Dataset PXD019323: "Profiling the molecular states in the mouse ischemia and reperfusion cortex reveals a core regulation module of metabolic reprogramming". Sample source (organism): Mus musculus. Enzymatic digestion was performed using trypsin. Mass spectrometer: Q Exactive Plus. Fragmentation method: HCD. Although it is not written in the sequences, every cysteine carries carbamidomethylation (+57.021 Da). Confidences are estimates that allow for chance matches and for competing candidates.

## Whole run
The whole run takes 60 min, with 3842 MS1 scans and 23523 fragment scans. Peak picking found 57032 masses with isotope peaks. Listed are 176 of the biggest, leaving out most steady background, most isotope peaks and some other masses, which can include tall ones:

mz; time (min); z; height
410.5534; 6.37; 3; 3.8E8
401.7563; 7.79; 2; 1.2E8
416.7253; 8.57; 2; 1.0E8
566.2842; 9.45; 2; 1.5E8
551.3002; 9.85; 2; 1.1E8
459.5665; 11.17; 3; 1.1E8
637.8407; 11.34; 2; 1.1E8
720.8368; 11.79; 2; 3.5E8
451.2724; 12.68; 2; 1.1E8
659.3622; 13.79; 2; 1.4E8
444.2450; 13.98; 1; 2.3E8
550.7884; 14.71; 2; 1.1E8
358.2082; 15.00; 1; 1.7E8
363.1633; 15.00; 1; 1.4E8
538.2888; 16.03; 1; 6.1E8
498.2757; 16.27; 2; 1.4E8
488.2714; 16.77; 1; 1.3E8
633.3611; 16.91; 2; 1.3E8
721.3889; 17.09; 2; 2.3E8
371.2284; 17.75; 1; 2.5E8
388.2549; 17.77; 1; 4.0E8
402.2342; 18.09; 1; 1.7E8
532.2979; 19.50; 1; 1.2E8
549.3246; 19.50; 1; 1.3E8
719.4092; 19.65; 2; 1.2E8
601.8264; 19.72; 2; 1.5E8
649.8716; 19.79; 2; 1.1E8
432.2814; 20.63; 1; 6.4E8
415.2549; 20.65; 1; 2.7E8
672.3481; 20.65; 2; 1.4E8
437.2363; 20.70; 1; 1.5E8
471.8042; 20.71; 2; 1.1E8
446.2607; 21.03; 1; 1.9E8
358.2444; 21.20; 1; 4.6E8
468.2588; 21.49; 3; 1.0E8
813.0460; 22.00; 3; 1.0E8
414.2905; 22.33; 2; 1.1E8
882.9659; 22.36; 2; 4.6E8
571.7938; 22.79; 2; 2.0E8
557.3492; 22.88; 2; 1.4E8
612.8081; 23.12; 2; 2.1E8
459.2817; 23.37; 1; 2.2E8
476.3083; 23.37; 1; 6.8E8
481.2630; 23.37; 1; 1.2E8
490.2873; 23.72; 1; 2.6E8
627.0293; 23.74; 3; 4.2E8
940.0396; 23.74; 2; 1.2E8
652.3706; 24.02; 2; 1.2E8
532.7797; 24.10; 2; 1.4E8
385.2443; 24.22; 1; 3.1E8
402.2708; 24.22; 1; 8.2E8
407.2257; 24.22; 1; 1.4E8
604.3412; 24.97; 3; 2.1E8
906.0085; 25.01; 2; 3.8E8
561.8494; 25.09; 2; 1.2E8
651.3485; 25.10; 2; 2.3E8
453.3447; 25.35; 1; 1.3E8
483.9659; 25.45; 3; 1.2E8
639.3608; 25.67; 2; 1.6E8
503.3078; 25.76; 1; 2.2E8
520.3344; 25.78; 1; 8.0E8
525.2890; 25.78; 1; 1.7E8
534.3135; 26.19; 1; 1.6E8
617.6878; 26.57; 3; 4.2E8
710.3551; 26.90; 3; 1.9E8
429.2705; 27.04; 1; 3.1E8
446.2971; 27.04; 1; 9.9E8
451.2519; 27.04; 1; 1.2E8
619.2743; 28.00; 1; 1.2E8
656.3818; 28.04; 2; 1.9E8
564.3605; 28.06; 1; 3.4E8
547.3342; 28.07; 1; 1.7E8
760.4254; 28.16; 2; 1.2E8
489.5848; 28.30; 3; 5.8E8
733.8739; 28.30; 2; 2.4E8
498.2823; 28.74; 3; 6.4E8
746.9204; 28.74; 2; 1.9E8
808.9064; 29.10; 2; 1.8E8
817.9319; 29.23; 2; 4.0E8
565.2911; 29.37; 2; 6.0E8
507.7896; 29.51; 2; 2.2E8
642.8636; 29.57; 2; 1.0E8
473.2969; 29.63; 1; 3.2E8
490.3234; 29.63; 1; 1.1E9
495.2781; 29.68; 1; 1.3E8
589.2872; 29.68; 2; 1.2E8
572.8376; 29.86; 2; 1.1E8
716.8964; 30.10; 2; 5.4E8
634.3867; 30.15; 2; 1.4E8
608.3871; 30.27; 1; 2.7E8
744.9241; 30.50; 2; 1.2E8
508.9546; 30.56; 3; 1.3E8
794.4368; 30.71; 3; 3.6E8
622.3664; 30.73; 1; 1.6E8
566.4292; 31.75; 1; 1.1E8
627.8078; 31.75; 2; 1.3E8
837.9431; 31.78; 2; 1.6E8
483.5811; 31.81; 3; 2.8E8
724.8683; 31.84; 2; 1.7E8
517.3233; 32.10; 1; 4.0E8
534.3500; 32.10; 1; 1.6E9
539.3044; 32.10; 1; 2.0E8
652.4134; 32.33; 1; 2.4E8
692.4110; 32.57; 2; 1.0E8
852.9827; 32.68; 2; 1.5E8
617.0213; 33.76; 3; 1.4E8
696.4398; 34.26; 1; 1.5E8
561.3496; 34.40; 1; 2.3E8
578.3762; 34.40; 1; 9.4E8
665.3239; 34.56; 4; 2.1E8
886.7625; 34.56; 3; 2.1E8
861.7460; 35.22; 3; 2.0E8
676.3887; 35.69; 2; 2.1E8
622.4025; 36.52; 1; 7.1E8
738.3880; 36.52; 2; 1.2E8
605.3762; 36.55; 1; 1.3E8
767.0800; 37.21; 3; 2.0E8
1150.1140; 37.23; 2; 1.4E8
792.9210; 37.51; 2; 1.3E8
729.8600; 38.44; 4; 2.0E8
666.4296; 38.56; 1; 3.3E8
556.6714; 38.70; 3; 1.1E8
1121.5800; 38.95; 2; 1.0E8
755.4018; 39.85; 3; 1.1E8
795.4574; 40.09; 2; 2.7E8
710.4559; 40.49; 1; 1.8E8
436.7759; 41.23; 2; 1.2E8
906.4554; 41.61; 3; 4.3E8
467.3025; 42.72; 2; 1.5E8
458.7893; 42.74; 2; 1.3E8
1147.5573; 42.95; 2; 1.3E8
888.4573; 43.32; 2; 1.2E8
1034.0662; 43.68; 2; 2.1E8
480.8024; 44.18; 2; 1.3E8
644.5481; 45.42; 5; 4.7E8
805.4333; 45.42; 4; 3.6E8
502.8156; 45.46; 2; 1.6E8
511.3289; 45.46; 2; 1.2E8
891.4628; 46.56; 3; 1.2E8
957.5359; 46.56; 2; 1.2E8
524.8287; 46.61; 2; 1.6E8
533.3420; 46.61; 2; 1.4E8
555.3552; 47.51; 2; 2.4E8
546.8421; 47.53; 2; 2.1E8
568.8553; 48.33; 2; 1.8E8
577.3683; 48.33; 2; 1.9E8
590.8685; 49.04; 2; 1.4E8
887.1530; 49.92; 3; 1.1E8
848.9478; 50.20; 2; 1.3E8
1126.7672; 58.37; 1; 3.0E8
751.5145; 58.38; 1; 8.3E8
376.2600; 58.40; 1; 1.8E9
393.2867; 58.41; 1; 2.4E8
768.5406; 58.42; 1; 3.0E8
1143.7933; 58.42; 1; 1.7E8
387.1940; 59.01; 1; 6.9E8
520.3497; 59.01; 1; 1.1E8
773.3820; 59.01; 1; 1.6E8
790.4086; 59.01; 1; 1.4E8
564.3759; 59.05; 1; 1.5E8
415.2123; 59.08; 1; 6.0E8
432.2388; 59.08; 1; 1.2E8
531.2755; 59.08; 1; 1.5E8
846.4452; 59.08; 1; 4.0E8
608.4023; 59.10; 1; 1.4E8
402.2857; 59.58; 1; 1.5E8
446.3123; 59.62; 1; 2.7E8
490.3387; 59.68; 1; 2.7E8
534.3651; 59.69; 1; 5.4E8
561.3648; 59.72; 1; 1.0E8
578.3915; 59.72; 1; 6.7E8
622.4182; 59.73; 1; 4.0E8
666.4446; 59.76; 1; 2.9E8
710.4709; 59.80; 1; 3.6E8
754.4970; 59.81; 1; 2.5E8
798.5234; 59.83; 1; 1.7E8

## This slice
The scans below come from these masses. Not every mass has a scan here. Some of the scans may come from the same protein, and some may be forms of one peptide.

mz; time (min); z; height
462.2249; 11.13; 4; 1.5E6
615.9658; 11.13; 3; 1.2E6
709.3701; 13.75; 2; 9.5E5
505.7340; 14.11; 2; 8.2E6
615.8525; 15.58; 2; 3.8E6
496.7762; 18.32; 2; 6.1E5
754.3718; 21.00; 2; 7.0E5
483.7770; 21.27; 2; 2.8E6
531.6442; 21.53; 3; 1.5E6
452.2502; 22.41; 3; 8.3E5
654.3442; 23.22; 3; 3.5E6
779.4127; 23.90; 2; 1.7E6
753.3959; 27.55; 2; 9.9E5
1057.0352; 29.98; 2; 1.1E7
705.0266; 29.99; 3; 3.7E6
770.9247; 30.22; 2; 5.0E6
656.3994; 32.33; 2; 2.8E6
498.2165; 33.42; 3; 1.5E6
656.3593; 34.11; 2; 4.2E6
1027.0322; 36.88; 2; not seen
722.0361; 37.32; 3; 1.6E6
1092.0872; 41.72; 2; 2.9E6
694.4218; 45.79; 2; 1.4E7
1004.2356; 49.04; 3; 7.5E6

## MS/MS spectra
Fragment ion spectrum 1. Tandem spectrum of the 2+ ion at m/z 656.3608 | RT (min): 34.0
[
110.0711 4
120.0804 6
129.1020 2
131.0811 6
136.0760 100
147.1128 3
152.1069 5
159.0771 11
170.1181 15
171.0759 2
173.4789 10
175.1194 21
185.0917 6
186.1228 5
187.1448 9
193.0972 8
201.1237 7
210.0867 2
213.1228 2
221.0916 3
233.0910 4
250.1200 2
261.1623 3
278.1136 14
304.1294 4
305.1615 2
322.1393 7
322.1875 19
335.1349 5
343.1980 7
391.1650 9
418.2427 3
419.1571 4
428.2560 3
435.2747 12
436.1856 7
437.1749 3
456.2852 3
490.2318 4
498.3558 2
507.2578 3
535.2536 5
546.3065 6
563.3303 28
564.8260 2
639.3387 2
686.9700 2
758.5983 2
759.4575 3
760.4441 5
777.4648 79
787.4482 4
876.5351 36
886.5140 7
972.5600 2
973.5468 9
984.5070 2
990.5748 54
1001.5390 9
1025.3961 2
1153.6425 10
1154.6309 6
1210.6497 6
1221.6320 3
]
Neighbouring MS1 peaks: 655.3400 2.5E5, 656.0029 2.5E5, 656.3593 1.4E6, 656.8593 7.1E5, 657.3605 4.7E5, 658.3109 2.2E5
Rank 1: TGYNVK(+86.04)QLFR
Confidence in the match: very likely, 90%
What each peak is:
Imm-F	120.0804
a2	131.0811
Imm-Y	136.0760
b2	159.0771
y1	175.1194
internal-GY-28	193.0972
internal-GY	221.0916
internal-YN-28	250.1200
internal-LF	261.1623
internal-YN	278.1136
b3-18	304.1294
y2-17	305.1615
b3	322.1393
y2	322.1875
internal-GYN	335.1349
internal-K(+86.04)Q	343.1980
y3-17	418.2427
b4-17	419.1571
y3	435.2747
b4	436.1856
internal-K(+86.04)QL	456.2852
a5	507.2578
b5	535.2536
y4-17	546.3065
y4	563.3303
y5-17	760.4441
y5	777.4648
y6	876.5351
y7-17	973.5468
y7	990.5748
y8	1153.6425
y9	1210.6497

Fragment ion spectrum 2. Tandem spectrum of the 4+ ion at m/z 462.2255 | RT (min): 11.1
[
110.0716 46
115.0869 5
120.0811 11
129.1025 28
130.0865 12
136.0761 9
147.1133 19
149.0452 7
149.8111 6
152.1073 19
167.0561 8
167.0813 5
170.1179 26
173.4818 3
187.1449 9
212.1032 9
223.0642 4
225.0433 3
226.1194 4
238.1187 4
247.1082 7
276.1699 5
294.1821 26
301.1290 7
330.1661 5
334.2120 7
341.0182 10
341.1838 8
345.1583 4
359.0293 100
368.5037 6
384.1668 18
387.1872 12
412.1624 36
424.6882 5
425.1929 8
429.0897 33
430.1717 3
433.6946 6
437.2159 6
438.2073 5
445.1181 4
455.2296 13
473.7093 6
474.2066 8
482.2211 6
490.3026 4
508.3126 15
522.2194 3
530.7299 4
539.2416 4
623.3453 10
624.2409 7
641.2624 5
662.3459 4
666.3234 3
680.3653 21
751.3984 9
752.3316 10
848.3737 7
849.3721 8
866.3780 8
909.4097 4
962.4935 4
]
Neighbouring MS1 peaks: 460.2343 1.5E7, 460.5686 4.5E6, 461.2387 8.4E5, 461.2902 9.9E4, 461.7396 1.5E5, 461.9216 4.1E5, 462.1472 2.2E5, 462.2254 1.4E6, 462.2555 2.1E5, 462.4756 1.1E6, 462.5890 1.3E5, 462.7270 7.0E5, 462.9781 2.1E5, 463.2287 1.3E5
Rank 1: EYHPDKNPNAGDK(+86.04)FK
Confidence in the match: very likely, 90%
What each peak is:
Imm-H	110.0716
Imm-F	120.0811
y1-18	129.1025
y1-17	130.0865
Imm-Y	136.0761
y1	147.1133
y2-18	276.1699
y2	294.1821
internal-PDK	341.1838
internal-GDK(+86.04)	387.1872
b3-18	412.1624
b3	430.1717
b7-18^2+	433.6946
b8-18^2+	482.2211
y3-18	490.3026
y3	508.3126
b9-18^2+	539.2416
y4	623.3453
b5-18	624.2409
y5-18	662.3459
internal-PDKNPN	666.3234
y5	680.3653
y6	751.3984
b6-18	752.3316
b7-18	866.3780
y8	962.4935

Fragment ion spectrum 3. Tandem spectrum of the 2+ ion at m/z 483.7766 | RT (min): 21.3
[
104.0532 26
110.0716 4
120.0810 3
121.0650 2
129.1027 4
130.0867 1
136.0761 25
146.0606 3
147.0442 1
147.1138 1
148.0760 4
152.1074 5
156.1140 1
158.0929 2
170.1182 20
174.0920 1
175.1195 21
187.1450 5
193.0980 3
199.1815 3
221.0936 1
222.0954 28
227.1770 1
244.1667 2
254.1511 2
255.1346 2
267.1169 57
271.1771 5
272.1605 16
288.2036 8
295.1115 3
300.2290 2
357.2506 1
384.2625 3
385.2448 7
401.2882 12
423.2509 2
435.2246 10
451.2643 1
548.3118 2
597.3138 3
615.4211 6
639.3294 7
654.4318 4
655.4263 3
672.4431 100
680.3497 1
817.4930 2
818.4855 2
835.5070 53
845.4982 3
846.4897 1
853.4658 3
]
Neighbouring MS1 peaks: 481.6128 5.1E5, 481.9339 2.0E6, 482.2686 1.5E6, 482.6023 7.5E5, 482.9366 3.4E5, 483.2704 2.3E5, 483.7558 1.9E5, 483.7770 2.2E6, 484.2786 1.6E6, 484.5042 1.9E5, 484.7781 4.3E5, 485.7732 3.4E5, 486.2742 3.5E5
Rank 1: MYGK(+86.04)IIR
Confidence in the match: very likely, 90%
What each peak is:
Imm-M	104.0532
Imm-Y	136.0761
y1-17	158.0929
y1	175.1195
internal-YG-28	193.0980
internal-II-28	199.1815
internal-YG	221.0936
internal-II	227.1770
internal-GK(+86.04)-28	244.1667
a2	267.1169
y2-17	271.1771
internal-GK(+86.04)	272.1605
y2	288.2036
b2	295.1115
y3-17	384.2625
internal-GK(+86.04)I	385.2448
y3	401.2882
internal-YGK(+86.04)	435.2246
internal-YGK(+86.04)I	548.3118
y4	615.4211
y5	672.4431
y6-17	818.4855
y6	835.5070

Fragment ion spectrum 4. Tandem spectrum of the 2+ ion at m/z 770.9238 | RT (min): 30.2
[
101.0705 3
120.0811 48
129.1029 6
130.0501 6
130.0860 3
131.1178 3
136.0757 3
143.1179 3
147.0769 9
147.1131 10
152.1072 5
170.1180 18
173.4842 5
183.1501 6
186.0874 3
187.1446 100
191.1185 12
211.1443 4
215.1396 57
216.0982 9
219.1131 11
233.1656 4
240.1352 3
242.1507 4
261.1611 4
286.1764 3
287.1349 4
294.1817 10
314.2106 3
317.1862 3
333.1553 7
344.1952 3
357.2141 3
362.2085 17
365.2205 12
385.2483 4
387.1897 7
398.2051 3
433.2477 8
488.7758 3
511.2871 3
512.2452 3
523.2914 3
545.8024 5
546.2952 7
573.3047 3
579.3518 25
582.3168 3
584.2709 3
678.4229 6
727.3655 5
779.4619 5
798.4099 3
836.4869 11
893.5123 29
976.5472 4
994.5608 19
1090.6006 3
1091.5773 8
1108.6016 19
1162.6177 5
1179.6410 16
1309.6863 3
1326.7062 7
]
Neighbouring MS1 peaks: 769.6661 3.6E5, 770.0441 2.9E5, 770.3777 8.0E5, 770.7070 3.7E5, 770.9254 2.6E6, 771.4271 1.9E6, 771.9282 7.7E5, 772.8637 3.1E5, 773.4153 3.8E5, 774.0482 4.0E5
Rank 1: TLFANTGGTVK(+86.04)AFK
Confidence in the match: very likely, 90%
What each peak is:
Imm-F	120.0811
y1-18	129.1029
y1-17	130.0860
y1	147.1131
internal-AN	186.0874
a2	187.1446
internal-FA-28	191.1185
b2	215.1396
internal-NT	216.0982
internal-FA	219.1131
internal-LF-28	233.1656
internal-LF	261.1611
internal-K(+86.04)A	286.1764
internal-ANT	287.1349
y2	294.1817
internal-VK(+86.04)	314.2106
internal-FAN	333.1553
b3-18	344.1952
b3	362.2085
y3	365.2205
internal-VK(+86.04)A	385.2483
b4	433.2477
y9-18^2+	488.7758
y10-18^2+	545.8024
y10-17^2+	546.2952
y4	579.3518
y5	678.4229
y6	779.4619
y7	836.4869
y8	893.5123
y9-18	976.5472
y9	994.5608
y10-18	1090.6006
y10-17	1091.5773
y10	1108.6016
y11-17	1162.6177
y11	1179.6410
y12-17	1309.6863
y12	1326.7062

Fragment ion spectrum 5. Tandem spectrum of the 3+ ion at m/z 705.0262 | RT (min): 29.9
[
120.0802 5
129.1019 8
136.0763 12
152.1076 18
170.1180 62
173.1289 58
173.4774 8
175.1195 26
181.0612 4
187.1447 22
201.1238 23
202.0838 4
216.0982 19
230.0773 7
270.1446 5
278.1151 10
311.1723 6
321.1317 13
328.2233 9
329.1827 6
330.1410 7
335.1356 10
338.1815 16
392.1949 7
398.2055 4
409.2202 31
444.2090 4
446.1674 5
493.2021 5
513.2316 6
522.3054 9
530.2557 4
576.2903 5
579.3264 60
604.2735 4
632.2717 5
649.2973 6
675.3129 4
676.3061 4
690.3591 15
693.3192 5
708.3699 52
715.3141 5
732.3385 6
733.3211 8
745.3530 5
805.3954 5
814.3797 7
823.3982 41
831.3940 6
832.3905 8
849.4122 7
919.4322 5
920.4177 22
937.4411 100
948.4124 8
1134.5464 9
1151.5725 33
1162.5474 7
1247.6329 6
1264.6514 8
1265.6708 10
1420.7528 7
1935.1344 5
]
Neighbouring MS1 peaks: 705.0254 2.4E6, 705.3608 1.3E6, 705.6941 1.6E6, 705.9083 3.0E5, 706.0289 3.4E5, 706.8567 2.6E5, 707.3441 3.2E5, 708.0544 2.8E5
Rank 1: SLSQNYGVLK(+86.04)NDEGIAYR
Confidence in the match: very likely, 90%
What each peak is:
Imm-Y	136.0763
a2	173.1289
y1	175.1195
b2	201.1238
internal-ND-28	202.0838
internal-SQ	216.0982
internal-ND	230.0773
b3-18	270.1446
internal-NY	278.1151
internal-LK(+86.04)	328.2233
internal-K(+86.04)N	329.1827
internal-SQN	330.1410
internal-NYG	335.1356
y2	338.1815
y3-17	392.1949
b4-18	398.2055
y3	409.2202
internal-K(+86.04)ND	444.2090
internal-SQNY	493.2021
b5-17	513.2316
y4	522.3054
b5	530.2557
y9^2+	576.2903
y5	579.3264
b6-18	675.3129
y6-18	690.3591
b6	693.3192
y6	708.3699
b7-18	732.3385
b7-17	733.3211
y7	823.3982
b8-18	831.3940
b8-17	832.3905
b8	849.4122
y8-18	919.4322
y8-17	920.4177
y8	937.4411
y9-17	1134.5464
y9	1151.5725
y10-17	1247.6329
y10	1264.6514
y12	1420.7528

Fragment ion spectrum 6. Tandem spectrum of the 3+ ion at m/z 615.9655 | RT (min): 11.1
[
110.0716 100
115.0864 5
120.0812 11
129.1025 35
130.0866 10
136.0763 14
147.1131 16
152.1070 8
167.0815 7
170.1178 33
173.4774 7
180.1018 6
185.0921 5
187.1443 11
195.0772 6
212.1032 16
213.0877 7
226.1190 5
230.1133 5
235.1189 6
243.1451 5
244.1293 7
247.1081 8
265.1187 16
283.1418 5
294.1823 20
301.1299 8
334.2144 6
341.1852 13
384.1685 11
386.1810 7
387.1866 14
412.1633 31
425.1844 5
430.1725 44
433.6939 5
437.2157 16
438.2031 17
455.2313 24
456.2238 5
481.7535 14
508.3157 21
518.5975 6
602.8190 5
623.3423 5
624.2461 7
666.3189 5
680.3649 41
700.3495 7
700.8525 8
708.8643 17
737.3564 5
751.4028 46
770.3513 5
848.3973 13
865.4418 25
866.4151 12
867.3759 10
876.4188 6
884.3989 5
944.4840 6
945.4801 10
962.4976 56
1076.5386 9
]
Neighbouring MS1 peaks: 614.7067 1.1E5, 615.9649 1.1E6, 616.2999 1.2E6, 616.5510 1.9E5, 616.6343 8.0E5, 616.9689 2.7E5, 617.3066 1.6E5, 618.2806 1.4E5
Same neutral mass as scan 2, in a different charge state and at about the same time. Recurring here: that scan's b3, y1, y2, y3, y4, y5, y6 and y8.
Rank 1: EYHPDKNPNAGDK(+86.04)FK
Confidence in the match: very likely, 90%
What each peak is:
Imm-H	110.0716
Imm-F	120.0812
y1-18	129.1025
y1-17	130.0866
Imm-Y	136.0763
y1	147.1131
internal-PD-28	185.0921
internal-NP	212.1032
internal-PD	213.0877
internal-HP	235.1189
internal-KN	243.1451
internal-DK	244.1293
a2	265.1187
internal-PNA	283.1418
y2	294.1823
internal-YH	301.1299
internal-PDK	341.1852
internal-GDK(+86.04)	387.1866
b3-18	412.1633
b3	430.1725
b7-18^2+	433.6939
y8^2+	481.7535
y3	508.3157
y13^3+	518.5975
y10^2+	602.8190
y4	623.3423
b5-18	624.2461
internal-PDKNPN	666.3189
y5	680.3649
y12-17^2+	700.3495
y12-17^2+ iso1	700.8525
y12^2+	708.8643
y6	751.4028
b6	770.3513
y7	865.4418
b7-17	867.3759
b7	884.3989
y8-18	944.4840
y8-17	945.4801
y8	962.4976
y9	1076.5386

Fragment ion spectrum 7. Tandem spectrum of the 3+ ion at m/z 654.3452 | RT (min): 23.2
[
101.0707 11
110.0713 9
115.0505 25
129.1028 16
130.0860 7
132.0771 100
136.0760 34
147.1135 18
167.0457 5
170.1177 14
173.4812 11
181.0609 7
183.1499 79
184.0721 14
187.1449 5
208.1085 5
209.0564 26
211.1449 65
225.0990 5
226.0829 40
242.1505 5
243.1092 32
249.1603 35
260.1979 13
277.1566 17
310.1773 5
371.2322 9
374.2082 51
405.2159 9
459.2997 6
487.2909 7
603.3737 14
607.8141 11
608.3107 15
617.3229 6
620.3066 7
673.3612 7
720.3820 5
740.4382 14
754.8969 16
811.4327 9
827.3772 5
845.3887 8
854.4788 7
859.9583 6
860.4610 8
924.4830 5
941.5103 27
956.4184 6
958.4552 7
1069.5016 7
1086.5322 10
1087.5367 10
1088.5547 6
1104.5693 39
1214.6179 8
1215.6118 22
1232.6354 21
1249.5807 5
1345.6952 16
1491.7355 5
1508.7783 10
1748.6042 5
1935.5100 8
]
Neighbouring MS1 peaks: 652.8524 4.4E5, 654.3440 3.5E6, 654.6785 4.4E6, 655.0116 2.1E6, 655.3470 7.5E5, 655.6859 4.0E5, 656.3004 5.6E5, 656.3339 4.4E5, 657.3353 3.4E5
Rank 1: NQPIYIQYSNHK(+86.04)ELK
Confidence in the match: very likely, 90%
What each peak is:
Imm-Q	101.0707
Imm-H	110.0713
y1-18	129.1028
y1-17	130.0860
Imm-Y	136.0760
y1	147.1135
internal-PI-28	183.1499
internal-PI	211.1449
b2-18	225.0990
b2-17	226.0829
internal-IQ	242.1505
b2	243.1092
internal-IY-28	249.1603
y2	260.1979
internal-IY	277.1566
y3-18	371.2322
internal-PIY	374.2082
internal-YIQ	405.2159
internal-PIYI	487.2909
y4	603.3737
y9-18^2+	607.8141
y9-17^2+	608.3107
y10^2+	673.3612
y5	740.4382
y11^2+	754.8969
y12^2+	811.4327
y6	854.4788
y13^2+	859.9583
y13^2+ iso1	860.4610
y7-17	924.4830
y7	941.5103
y8-17	1087.5367
y8	1104.5693
y9-18	1214.6179
y9-17	1215.6118
y9	1232.6354
y10	1345.6952
y11-17	1491.7355
y11	1508.7783

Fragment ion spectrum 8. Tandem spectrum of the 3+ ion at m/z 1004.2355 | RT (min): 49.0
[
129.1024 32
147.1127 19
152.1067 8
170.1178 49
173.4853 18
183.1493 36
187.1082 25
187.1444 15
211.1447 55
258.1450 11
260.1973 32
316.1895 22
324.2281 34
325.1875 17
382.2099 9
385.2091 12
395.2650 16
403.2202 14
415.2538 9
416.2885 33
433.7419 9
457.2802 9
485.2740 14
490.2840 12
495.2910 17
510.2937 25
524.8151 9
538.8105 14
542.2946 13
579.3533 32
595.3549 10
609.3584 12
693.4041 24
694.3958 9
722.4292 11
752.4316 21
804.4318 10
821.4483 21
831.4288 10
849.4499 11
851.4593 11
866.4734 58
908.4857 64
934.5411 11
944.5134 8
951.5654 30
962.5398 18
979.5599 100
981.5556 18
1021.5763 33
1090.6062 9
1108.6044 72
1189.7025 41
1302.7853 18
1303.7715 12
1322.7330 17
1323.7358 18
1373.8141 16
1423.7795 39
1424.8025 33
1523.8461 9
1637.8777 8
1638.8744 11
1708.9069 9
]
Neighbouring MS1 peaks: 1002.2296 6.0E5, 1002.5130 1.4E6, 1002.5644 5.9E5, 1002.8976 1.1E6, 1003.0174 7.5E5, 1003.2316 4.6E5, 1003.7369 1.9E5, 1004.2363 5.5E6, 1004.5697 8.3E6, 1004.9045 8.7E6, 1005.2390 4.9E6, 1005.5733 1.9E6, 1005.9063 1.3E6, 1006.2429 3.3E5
Rank 1: KEGGLGPLNIPLLADVTK(+86.04)SLSQNYGVLK
Confidence in the match: very likely, 90%
What each peak is:
y1-18	129.1024
y1	147.1127
internal-PL-28	183.1493
internal-PL	211.1447
b2	258.1450
y2	260.1973
internal-TK(+86.04)	316.1895
internal-IPL	324.2281
internal-PLN	325.1875
internal-GPLN	382.2099
internal-TK(+86.04)S-18	385.2091
internal-PLLA	395.2650
internal-TK(+86.04)S	403.2202
internal-VTK(+86.04)	415.2538
y4	416.2885
b9^2+	433.7419
a5	457.2802
b5	485.2740
b10^2+	490.2840
internal-PLLAD	510.2937
b11^2+	538.8105
b6	542.2946
y5	579.3533
b12^2+	595.3549
internal-PLLADV	609.3584
y6	693.4041
b8	752.4316
y7-17	804.4318
y7	821.4483
b9-17	849.4499
b9	866.4734
y8	908.4857
a10	951.5654
b10-17	962.5398
b10	979.5599
y9	1021.5763
y10-18	1090.6062
y10	1108.6044
b12	1189.7025
b13	1302.7853
y11	1322.7330
y11 iso1	1323.7358
b14	1373.8141
y12	1423.7795
y14	1637.8777
y14 iso1	1638.8744
y15	1708.9069

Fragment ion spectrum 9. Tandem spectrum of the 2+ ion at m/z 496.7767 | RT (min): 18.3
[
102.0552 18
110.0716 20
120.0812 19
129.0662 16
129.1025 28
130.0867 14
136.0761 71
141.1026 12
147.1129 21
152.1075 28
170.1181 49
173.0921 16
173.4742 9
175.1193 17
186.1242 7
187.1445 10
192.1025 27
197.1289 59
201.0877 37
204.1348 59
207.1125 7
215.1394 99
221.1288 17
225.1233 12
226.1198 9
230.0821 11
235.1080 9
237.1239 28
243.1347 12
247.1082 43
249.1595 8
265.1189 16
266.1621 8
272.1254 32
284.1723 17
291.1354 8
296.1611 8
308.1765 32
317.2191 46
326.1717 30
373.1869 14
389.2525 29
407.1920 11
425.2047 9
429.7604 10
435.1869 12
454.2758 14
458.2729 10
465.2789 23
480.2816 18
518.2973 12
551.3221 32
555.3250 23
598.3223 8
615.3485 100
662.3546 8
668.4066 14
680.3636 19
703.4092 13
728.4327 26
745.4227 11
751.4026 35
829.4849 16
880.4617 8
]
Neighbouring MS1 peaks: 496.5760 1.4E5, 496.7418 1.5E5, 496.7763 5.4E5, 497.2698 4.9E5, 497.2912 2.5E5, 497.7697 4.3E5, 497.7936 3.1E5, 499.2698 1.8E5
Rank 1: YTLPEK(+86.04)R
Confidence in the match: very likely, 90%
What each peak is:
Imm-E	102.0552
Imm-Y	136.0761
y1	175.1193
a2	237.1239
b2-18	247.1082
b2	265.1189
y4^2+	308.1765
y2	389.2525
y3	518.2973
y4-17	598.3223
y4	615.3485
y5	728.4327
y6	829.4849

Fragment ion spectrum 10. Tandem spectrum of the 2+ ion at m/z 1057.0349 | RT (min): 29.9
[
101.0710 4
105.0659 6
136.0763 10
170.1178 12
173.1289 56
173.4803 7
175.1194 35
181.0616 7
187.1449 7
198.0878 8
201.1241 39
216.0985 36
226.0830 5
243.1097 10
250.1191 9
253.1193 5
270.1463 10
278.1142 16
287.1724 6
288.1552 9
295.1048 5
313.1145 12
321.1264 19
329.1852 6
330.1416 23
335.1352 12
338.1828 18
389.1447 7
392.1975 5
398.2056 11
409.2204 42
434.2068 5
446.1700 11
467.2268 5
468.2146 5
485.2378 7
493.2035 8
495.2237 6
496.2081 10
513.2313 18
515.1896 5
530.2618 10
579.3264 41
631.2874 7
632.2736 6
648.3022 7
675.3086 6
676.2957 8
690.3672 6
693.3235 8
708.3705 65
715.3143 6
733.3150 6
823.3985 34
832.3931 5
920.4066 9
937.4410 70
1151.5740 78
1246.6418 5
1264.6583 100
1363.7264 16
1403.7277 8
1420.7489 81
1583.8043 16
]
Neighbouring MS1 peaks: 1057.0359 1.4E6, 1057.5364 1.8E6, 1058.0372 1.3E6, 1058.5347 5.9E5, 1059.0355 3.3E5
Same neutral mass as scan 5, in a different charge state and at about the same time. Recurring here: that scan's y3, y5, y6, y7, y8, y9, y10 and y12.
Rank 1: SLSQNYGVLK(+86.04)NDEGIAYR
Confidence in the match: very likely, 90%
What each peak is:
Imm-Q	101.0710
Imm-Y	136.0763
a2	173.1289
y1	175.1194
internal-SQ-18	198.0878
b2	201.1241
internal-SQ	216.0985
internal-QN	243.1097
internal-NY-28	250.1191
b3-18	270.1463
internal-NY	278.1142
b3	288.1552
internal-K(+86.04)N	329.1852
internal-SQN	330.1416
internal-NYG	335.1352
y2	338.1828
y3-17	392.1975
b4-18	398.2056
y3	409.2204
internal-NYGV	434.2068
internal-SQNY	493.2035
b5-17	513.2313
b5	530.2618
y5	579.3264
b6-18	675.3086
b6-17	676.2957
b6	693.3235
y6	708.3705
b7-17	733.3150
y7	823.3985
b8-17	832.3931
y8-17	920.4066
y8	937.4410
y9	1151.5740
y10-18	1246.6418
y10	1264.6583
y11	1363.7264
y12-17	1403.7277
y12	1420.7489
y13	1583.8043

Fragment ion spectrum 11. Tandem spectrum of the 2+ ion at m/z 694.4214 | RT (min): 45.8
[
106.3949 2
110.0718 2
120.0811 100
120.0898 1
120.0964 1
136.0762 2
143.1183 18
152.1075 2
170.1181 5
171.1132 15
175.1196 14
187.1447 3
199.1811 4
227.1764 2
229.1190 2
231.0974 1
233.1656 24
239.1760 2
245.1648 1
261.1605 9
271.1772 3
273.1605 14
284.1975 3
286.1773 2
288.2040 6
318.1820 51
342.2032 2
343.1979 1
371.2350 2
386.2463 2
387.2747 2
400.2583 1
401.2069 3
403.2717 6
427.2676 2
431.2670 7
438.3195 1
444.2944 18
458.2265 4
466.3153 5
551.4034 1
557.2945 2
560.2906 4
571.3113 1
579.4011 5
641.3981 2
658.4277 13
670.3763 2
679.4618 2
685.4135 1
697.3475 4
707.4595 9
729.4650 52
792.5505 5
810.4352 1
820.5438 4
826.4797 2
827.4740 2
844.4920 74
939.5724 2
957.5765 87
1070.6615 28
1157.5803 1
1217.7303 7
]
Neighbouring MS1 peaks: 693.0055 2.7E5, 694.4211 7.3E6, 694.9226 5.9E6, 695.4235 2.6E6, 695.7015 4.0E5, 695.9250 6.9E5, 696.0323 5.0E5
Rank 1: GLFIIDAK(+86.04)GVLR
Confidence in the match: very likely, 90%
What each peak is:
Imm-F	120.0811
a2	143.1183
b2	171.1132
y1	175.1196
internal-II-28	199.1811
internal-II	227.1764
internal-ID	229.1190
internal-LF-28	233.1656
internal-LF	261.1605
y2-17	271.1772
internal-AK(+86.04)	286.1773
y2	288.2040
b3	318.1820
internal-IID	342.2032
internal-AK(+86.04)G	343.1979
y3	387.2747
internal-DAK(+86.04)	401.2069
a4	403.2717
y4-17	427.2676
b4	431.2670
y4	444.2944
internal-DAK(+86.04)G	458.2265
y5-17	641.3981
y5	658.4277
parent-18^2+	685.4135
y6	729.4650
y7-18	826.4797
y7	844.4920
y8-18	939.5724
y8	957.5765
y9	1070.6615
y10	1217.7303

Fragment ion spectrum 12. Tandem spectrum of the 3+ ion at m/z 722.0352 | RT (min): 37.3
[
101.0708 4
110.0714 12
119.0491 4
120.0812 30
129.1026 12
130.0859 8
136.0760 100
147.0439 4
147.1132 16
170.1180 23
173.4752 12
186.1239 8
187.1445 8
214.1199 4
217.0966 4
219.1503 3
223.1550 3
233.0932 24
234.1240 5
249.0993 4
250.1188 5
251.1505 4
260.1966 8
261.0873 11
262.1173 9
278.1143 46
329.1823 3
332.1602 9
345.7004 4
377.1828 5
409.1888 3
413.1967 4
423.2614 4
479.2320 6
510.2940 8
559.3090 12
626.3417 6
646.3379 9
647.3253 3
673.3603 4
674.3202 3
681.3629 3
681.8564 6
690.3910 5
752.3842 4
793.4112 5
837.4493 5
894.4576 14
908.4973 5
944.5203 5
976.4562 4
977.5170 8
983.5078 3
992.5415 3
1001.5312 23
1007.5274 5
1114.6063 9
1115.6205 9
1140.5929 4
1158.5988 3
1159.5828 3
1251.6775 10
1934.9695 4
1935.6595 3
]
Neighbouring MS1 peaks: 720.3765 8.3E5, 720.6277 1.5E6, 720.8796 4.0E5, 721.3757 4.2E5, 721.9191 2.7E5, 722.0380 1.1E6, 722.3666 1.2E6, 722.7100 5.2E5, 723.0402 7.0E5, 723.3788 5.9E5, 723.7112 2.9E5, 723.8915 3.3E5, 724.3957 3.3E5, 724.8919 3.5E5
Rank 1: YNVFNFQHIGGK(+86.04)YSYLK
Confidence in the match: very likely, 90%
What each peak is:
Imm-Q	101.0708
Imm-H	110.0714
Imm-F	120.0812
y1-18	129.1026
y1-17	130.0859
Imm-Y	136.0760
y1	147.1132
internal-NV-28	186.1239
internal-NV	214.1199
internal-HI-28	223.1550
internal-FN-28	234.1240
a2	250.1188
internal-HI	251.1505
y2	260.1966
b2-17	261.0873
internal-FN	262.1173
b2	278.1143
internal-GGK(+86.04)	329.1823
b3	377.1828
internal-FNF	409.1888
internal-FQH	413.1967
y3	423.2614
y4	510.2940
y10^2+	626.3417
y5	673.3603
y11-18^2+	681.3629
y11-17^2+	681.8564
y14^2+	894.4576
y7	944.5203
y8	1001.5312
y10	1251.6775

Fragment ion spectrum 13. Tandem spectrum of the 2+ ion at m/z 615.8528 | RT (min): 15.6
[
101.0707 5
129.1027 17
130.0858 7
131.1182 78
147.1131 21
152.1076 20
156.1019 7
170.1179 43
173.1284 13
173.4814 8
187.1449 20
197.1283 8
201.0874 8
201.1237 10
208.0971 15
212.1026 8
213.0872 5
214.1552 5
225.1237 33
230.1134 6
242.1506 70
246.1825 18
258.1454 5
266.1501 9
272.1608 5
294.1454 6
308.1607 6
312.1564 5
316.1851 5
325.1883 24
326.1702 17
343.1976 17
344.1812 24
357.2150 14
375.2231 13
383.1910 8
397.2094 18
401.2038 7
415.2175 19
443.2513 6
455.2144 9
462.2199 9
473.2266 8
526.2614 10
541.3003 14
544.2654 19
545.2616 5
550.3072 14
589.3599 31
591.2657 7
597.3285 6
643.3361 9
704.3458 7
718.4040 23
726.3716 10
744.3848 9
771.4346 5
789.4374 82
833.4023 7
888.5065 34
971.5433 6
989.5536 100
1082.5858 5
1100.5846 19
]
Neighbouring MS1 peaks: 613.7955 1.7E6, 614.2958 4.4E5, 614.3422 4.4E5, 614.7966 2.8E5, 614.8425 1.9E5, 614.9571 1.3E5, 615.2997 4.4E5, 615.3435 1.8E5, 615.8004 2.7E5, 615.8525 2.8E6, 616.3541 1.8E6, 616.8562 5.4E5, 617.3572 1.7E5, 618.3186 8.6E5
Rank 1: LQTVAEK(+86.04)EVK
Confidence in the match: very likely, 90%
What each peak is:
Imm-Q	101.0707
y1-18	129.1027
y1-17	130.0858
y1	147.1131
internal-TV-28	173.1284
internal-AE	201.0874
internal-TV	201.1237
internal-QT-18	212.1026
a2	214.1552
b2-17	225.1237
internal-QT	230.1134
b2	242.1506
y2	246.1825
internal-TVA	272.1608
internal-EK(+86.04)-28	316.1851
b3-18	325.1883
b3-17	326.1702
b3	343.1976
internal-EK(+86.04)	344.1812
y3-18	357.2150
y3	375.2231
internal-AEK(+86.04)-18	397.2094
internal-TVAE	401.2038
internal-AEK(+86.04)	415.2175
internal-K(+86.04)EV	443.2513
internal-EK(+86.04)E-18	455.2144
internal-EK(+86.04)E	473.2266
internal-AEK(+86.04)E	544.2654
y9-18^2+	550.3072
y4	589.3599
y5	718.4040
y6-18	771.4346
y6	789.4374
y7	888.5065
y8-18	971.5433
y8	989.5536
y9-17	1100.5846

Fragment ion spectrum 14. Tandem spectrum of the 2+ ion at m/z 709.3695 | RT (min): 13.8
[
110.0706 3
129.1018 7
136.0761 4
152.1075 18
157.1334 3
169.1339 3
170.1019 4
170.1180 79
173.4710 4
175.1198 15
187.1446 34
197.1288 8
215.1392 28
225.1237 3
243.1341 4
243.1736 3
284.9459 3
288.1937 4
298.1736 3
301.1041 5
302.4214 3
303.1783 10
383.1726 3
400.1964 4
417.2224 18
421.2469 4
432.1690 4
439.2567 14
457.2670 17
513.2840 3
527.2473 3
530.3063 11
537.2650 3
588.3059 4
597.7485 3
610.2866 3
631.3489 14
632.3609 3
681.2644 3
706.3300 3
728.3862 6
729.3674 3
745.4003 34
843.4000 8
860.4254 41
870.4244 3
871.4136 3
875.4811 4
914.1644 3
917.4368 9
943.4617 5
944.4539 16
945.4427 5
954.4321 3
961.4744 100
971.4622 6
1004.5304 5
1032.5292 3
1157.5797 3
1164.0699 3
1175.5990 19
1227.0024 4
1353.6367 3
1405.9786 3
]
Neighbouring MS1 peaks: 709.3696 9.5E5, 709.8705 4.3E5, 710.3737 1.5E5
Rank 1: ELK(+86.04)TDNTLNQR
Confidence in the match: very likely, 90%
What each peak is:
y1	175.1198
a2	215.1392
b2-18	225.1237
b2	243.1341
y2	303.1783
y3-17	400.1964
y3	417.2224
b3-18	439.2567
b3	457.2670
y4-17	513.2840
y4	530.3063
y9^2+	588.3059
y5	631.3489
y6	745.4003
y7-17	843.4000
y7	860.4254
b7-18	870.4244
b7-17	871.4136
y8-18	943.4617
y8-17	944.4539
y8	961.4744
y9	1175.5990

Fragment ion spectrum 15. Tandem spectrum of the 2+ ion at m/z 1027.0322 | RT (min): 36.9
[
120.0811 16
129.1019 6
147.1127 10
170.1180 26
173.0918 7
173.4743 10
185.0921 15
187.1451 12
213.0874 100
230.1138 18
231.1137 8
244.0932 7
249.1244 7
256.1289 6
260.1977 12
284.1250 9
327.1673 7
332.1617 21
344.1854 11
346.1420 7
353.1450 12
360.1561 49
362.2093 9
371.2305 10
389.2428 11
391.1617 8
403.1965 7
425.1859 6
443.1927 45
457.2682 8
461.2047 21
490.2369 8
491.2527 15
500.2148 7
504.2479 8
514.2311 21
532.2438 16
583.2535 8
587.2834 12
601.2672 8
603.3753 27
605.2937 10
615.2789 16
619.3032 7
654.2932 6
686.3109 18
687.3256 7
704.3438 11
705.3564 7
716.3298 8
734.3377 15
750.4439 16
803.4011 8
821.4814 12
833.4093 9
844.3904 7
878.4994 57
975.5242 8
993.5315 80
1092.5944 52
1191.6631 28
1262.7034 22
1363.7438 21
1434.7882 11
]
Rank 1: SAPDFTATAVVDGAFK(+86.04)EIK
Confidence in the match: very likely, 90%
What each peak is:
Imm-F	120.0811
y1-18	129.1019
y1	147.1127
internal-TA	173.0918
internal-PD-28	185.0921
internal-PD	213.0874
internal-FT-18	231.1137
internal-DGA	244.0932
internal-FT	249.1244
b3	256.1289
y2	260.1977
internal-APD	284.1250
internal-K(+86.04)E	344.1854
b4-18	353.1450
internal-PDF	360.1561
internal-FK(+86.04)	362.2093
y3-18	371.2305
y3	389.2428
internal-DGAF	391.1617
internal-K(+86.04)EI	457.2682
internal-PDFT	461.2047
internal-FK(+86.04)E	491.2527
b5-18	500.2148
internal-PDFTA	532.2438
b6-18	601.2672
y4	603.3753
y5	750.4439
y6	821.4814
b9-18	844.3904
y7	878.4994
y8-18	975.5242
y8	993.5315
y9	1092.5944
y10	1191.6631
y11	1262.7034
y12	1363.7438
y13	1434.7882

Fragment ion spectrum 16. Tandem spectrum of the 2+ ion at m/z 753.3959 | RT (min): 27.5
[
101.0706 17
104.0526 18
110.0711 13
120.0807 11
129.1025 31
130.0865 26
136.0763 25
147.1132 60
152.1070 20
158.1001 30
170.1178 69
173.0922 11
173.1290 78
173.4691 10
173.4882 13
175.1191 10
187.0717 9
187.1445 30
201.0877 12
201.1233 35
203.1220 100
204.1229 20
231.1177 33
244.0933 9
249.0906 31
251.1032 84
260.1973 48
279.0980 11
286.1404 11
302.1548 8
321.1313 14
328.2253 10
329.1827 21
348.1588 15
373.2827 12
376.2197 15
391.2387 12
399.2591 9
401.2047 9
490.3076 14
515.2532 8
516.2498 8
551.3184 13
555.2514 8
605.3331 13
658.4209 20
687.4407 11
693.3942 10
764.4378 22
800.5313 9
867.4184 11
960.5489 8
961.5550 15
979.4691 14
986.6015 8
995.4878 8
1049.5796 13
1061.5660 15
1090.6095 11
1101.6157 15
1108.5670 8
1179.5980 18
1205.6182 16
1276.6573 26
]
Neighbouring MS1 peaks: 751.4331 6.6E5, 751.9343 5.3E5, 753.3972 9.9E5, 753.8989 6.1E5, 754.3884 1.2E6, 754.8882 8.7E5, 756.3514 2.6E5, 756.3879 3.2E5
Rank 1: MVADECLNK(+86.04)VIK
Confidence in the match: very likely, 90%
What each peak is:
Imm-M	104.0526
y1-18	129.1025
y1-17	130.0865
y1	147.1132
a2	203.1220
a2 iso1	204.1229
b2	231.1177
y2	260.1973
internal-VAD	286.1404
b3	302.1548
y5	687.4407
y6	800.5313
y7	960.5489

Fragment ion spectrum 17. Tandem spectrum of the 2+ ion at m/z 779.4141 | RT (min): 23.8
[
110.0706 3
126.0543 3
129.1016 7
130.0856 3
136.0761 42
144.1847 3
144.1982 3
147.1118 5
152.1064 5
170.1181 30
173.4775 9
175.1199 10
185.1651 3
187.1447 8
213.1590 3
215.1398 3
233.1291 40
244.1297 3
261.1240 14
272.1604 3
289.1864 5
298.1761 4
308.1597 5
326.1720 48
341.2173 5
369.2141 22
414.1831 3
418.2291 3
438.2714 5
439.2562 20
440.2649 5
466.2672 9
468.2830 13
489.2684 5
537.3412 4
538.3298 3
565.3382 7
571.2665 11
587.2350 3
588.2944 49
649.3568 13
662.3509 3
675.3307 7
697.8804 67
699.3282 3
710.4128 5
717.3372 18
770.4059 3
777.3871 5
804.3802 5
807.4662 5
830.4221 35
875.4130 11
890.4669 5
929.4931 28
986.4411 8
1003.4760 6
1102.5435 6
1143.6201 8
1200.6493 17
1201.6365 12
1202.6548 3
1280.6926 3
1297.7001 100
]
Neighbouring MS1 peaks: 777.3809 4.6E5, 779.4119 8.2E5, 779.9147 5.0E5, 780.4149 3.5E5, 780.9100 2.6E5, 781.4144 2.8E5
Rank 1: YPPGK(+86.04)VIEPGCVR
Confidence in the match: very likely, 90%
What each peak is:
Imm-Y	136.0761
y1	175.1199
internal-VI-28	185.1651
internal-VI	213.1590
a2	233.1291
b2	261.1240
internal-GK(+86.04)	272.1604
internal-PGK(+86.04)	369.2141
internal-PGCV	414.1831
internal-VIEP	439.2562
internal-PPGK(+86.04)	466.2672
internal-PGK(+86.04)V	468.2830
internal-PPGK(+86.04)V	565.3382
y5-17	571.2665
y5	588.2944
y11^2+	649.3568
y12^2+	697.8804
y6-18	699.3282
internal-PGK(+86.04)VIE	710.4128
y6	717.3372
parent-18^2+	770.4059
y7	830.4221
y8	929.4931
y9	1143.6201
y10	1200.6493
y11	1297.7001

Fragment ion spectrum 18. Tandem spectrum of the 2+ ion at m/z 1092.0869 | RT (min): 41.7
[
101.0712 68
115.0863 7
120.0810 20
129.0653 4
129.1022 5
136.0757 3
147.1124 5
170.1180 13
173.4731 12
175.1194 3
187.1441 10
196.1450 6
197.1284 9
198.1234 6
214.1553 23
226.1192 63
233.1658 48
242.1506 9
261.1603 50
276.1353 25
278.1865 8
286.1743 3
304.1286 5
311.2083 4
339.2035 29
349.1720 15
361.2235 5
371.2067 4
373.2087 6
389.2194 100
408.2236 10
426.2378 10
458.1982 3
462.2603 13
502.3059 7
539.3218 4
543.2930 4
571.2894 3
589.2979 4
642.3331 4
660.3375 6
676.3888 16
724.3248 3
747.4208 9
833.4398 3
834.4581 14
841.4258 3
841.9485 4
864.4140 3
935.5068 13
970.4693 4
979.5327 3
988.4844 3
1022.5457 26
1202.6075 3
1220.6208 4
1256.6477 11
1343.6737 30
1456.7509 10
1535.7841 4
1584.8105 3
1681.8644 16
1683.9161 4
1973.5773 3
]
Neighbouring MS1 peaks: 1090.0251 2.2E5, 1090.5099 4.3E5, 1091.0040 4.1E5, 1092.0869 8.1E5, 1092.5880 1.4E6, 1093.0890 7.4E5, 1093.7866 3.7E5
Rank 1: LFQIPQISYASTSAK(+86.04)LSDK
Confidence in the match: very likely, 90%
What each peak is:
Imm-Q	101.0712
Imm-F	120.0810
y1-18	129.1022
Imm-Y	136.0757
y1	147.1124
internal-PQ-28	198.1234
internal-QI-28	214.1553
internal-PQ	226.1192
a2	233.1658
internal-QI	242.1506
b2	261.1603
internal-FQ	276.1353
internal-AK(+86.04)	286.1743
internal-QIP	339.2035
y3	349.1720
a3	361.2235
b3-18	371.2067
internal-SAK(+86.04)	373.2087
b3	389.2194
internal-PQIS	426.2378
y4	462.2603
b4	502.3059
internal-PQISY	589.2979
internal-PQISYA	660.3375
y5	676.3888
y6	747.4208
y7	834.4581
y15^2+	841.4258
y8	935.5068
y9	1022.5457
y11	1256.6477
y12	1343.6737
y13	1456.7509
y14	1584.8105
y15	1681.8644

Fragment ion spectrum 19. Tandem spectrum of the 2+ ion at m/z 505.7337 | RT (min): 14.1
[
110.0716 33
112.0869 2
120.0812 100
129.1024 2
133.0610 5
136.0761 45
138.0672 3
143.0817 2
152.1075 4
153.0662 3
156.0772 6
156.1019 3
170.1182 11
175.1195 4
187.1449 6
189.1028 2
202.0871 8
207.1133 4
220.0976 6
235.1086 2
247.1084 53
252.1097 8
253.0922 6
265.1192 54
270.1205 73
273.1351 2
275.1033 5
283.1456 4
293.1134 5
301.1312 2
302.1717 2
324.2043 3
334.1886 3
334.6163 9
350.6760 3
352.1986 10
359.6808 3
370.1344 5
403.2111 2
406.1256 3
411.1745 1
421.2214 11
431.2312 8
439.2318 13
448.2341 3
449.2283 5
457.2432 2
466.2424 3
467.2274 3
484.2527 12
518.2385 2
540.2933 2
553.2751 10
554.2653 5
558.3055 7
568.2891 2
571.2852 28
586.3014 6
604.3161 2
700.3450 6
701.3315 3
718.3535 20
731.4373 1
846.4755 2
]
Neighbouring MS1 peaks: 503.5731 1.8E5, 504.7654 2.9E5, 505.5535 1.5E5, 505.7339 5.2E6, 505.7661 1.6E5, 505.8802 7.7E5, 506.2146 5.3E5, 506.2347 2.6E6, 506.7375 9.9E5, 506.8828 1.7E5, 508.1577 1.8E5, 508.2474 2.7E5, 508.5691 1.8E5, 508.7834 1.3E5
Rank 1: EYFSK(+86.04)HN
Confidence in the match: very likely, 90%
What each peak is:
Imm-H	110.0716
Imm-F	120.0812
y1	133.0610
Imm-Y	136.0761
internal-FS-28	207.1133
internal-FS	235.1086
y2-18	252.1097
y2-17	253.0922
a2	265.1192
y2	270.1205
b2-18	275.1033
b2	293.1134
internal-SK(+86.04)	302.1717
internal-K(+86.04)H-28	324.2043
y5-18^2+	350.6760
internal-K(+86.04)H	352.1986
y5^2+	359.6808
internal-SK(+86.04)H-18	421.2214
internal-SK(+86.04)H	439.2318
y3-18	466.2424
y3-17	467.2274
y3	484.2527
y4-18	553.2751
y4	571.2852
internal-FSK(+86.04)H	586.3014
y5-18	700.3450
y5-17	701.3315
y5	718.3535

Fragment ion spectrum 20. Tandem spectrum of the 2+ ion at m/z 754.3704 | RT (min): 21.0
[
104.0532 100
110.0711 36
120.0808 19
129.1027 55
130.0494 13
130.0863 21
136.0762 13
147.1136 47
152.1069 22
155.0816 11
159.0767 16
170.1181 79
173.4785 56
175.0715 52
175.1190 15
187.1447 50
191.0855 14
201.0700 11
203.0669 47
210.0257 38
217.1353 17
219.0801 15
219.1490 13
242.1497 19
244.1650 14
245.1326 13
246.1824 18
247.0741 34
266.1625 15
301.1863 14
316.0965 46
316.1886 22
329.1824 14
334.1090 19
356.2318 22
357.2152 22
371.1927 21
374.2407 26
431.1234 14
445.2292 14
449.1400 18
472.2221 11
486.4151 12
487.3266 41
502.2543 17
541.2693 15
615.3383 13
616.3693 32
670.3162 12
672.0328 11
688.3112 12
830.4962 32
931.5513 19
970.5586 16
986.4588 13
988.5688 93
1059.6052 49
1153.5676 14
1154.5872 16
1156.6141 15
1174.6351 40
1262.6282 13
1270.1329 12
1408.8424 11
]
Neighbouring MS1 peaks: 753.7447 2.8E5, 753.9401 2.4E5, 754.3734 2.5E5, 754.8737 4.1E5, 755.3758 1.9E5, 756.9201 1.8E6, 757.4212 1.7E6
Rank 1: DSMDAGTK(+86.04)ELQVK
Confidence in the match: very likely, 90%
What each peak is:
Imm-M	104.0532
y1-18	129.1027
y1-17	130.0863
y1	147.1136
internal-GT	159.0767
a2	175.0715
internal-SM-28	191.0855
internal-SM-18	201.0700
b2	203.0669
internal-SM	219.0801
internal-LQ	242.1497
y2	246.1824
internal-MD	247.0741
b3-18	316.0965
internal-TK(+86.04)	316.1886
b3	334.1090
y3-18	356.2318
y3-17	357.2152
internal-ELQ	371.1927
y3	374.2407
b4-18	431.1234
internal-TK(+86.04)E	445.2292
b4	449.1400
y4	487.3266
internal-GTK(+86.04)E	502.2543
y5	616.3693
y6	830.4962
y7	931.5513
y8-18	970.5586
y8	988.5688
y9	1059.6052
y10	1174.6351

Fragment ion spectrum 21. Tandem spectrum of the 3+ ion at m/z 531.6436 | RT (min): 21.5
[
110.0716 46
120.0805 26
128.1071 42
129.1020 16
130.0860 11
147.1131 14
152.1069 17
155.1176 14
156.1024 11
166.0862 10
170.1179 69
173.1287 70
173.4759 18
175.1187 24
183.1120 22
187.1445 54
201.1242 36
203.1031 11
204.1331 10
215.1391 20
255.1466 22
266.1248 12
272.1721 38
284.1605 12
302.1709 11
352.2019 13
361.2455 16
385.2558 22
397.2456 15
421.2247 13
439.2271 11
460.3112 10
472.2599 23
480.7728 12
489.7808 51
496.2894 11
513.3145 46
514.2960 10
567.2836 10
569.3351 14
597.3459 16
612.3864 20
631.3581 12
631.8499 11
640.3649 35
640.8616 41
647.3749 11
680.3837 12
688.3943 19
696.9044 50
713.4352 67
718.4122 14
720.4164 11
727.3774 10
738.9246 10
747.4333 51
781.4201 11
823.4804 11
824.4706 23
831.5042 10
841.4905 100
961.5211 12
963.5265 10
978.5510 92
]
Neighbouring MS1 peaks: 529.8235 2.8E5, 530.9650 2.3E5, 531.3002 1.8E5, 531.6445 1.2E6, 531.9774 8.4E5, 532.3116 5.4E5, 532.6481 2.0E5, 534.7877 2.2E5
Rank 1: VTLSK(+86.04)HQTVQLPR
Confidence in the match: very likely, 90%
What each peak is:
Imm-H	110.0716
a2	173.1287
y1	175.1187
b2-18	183.1120
internal-TL-28	187.1445
b2	201.1242
internal-TL	215.1391
y2-17	255.1466
internal-HQ	266.1248
y2	272.1721
internal-SK(+86.04)-18	284.1605
internal-SK(+86.04)	302.1709
internal-K(+86.04)H	352.2019
y3	385.2558
y8-18^2+	480.7728
y8^2+	489.7808
y4-17	496.2894
y4	513.3145
y5	612.3864
y10-18^2+	631.3581
y10-17^2+	631.8499
y10^2+	640.3649
y10^2+ iso1	640.8616
y11-17^2+	688.3943
y11^2+	696.9044
y6	713.4352
y12-17^2+	738.9246
y12^2+	747.4333
y7-18	823.4804
y7-17	824.4706
y7	841.4905
y8-17	961.5211
b8-18	963.5265
y8	978.5510

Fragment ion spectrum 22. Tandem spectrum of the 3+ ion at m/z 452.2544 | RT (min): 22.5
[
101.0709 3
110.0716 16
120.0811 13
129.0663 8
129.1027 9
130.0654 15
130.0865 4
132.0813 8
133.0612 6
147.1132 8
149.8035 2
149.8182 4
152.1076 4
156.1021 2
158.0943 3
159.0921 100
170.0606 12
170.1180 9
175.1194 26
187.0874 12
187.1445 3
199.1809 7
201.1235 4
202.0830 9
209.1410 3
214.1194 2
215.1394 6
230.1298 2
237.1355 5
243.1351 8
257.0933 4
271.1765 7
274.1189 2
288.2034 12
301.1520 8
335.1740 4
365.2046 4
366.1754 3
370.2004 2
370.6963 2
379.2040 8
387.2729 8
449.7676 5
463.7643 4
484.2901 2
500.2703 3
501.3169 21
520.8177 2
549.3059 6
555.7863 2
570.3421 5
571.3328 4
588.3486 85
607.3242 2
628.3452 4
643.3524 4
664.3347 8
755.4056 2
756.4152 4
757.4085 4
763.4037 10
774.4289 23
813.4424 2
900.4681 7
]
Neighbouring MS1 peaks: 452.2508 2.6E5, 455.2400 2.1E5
Rank 1: ILEVHVDK(+86.04)GMK
Confidence in the match: toss-up, 40%
Runners-up: something unlisted (toss-up, 60%)
What each peak is:
Imm-H	110.0716
y1-18	129.1027
y1-17	130.0865
y1	147.1132
a2	199.1809
y3	335.1740
y8^2+	500.2703
y4	549.3059
y9-18^2+	555.7863
y5	664.3347
y6	763.4037
y7	900.4681

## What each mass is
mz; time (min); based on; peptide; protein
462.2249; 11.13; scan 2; EYHPDKNPNAGDK(+86.04)FK; Dnaja2
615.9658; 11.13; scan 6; EYHPDKNPNAGDK(+86.04)FK; Dnaja2
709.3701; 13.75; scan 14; ELK(+86.04)TDNTLNQR; Ptbp2
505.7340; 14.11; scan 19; EYFSK(+86.04)HN; Prdx2
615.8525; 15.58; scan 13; LQTVAEK(+86.04)EVK; Ddb1
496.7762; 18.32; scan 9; YTLPEK(+86.04)R; Grm3
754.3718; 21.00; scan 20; DSMDAGTK(+86.04)ELQVK; Fam136a
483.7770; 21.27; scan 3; MYGK(+86.04)IIR; Ptbp2
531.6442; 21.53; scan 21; VTLSK(+86.04)HQTVQLPR; Ptbp2
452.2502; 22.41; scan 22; ILEVHVDK(+86.04)GMK (only a guess); Dnaja2, if the peptide is right
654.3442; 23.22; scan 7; NQPIYIQYSNHK(+86.04)ELK; Ptbp2
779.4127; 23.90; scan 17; YPPGK(+86.04)VIEPGCVR; Dnaja2
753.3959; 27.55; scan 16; MVADECLNK(+86.04)VIK; Htt
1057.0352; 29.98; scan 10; SLSQNYGVLK(+86.04)NDEGIAYR; Prdx2
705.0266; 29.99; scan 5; SLSQNYGVLK(+86.04)NDEGIAYR; Prdx2
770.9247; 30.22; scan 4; TLFANTGGTVK(+86.04)AFK; Ptbp2
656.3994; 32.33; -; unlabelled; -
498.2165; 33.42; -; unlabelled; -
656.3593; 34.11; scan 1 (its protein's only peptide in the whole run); TGYNVK(+86.04)QLFR; Rab6b (rests on one peptide)
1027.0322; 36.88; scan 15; SAPDFTATAVVDGAFK(+86.04)EIK; Prdx2
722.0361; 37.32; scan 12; YNVFNFQHIGGK(+86.04)YSYLK; Grm3
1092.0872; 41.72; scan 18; LFQIPQISYASTSAK(+86.04)LSDK; Grm3 (or a close relative)
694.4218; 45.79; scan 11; GLFIIDAK(+86.04)GVLR; Prdx2
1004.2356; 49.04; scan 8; KEGGLGPLNIPLLADVTK(+86.04)SLSQNYGVLK; Prdx2

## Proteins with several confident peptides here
- Scans 2, 6 and 17: 2 peptides of DnaJ homolog subfamily A member 2 (Dnaja2, Q9QYJ0). These scans cover residues 34-48 and 298-310 of its 412 residues. Scan 22 may belong here too.
- Scans 3, 4, 7, 14 and 21: 5 peptides of Polypyrimidine tract-binding protein 2 (Ptbp2, Q91Z31). These scans cover residues 123-145, 400-419 and 473-486 of its 531 residues.
- Scans 5, 8, 10, 11, 15 and 19: 5 peptides of Peroxiredoxin-2 (Prdx2, Q61171). These scans cover residues 11-29, 92-139 and 192-198 of its 198 residues.
- Scans 9, 12 and 18: 3 peptides of Metabotropic glutamate receptor 3 (Grm3, Q9QYS2). These scans cover residues 163-181, 466-482 and 717-723 of its 879 residues. 1 of the peptides could also come from a close relative.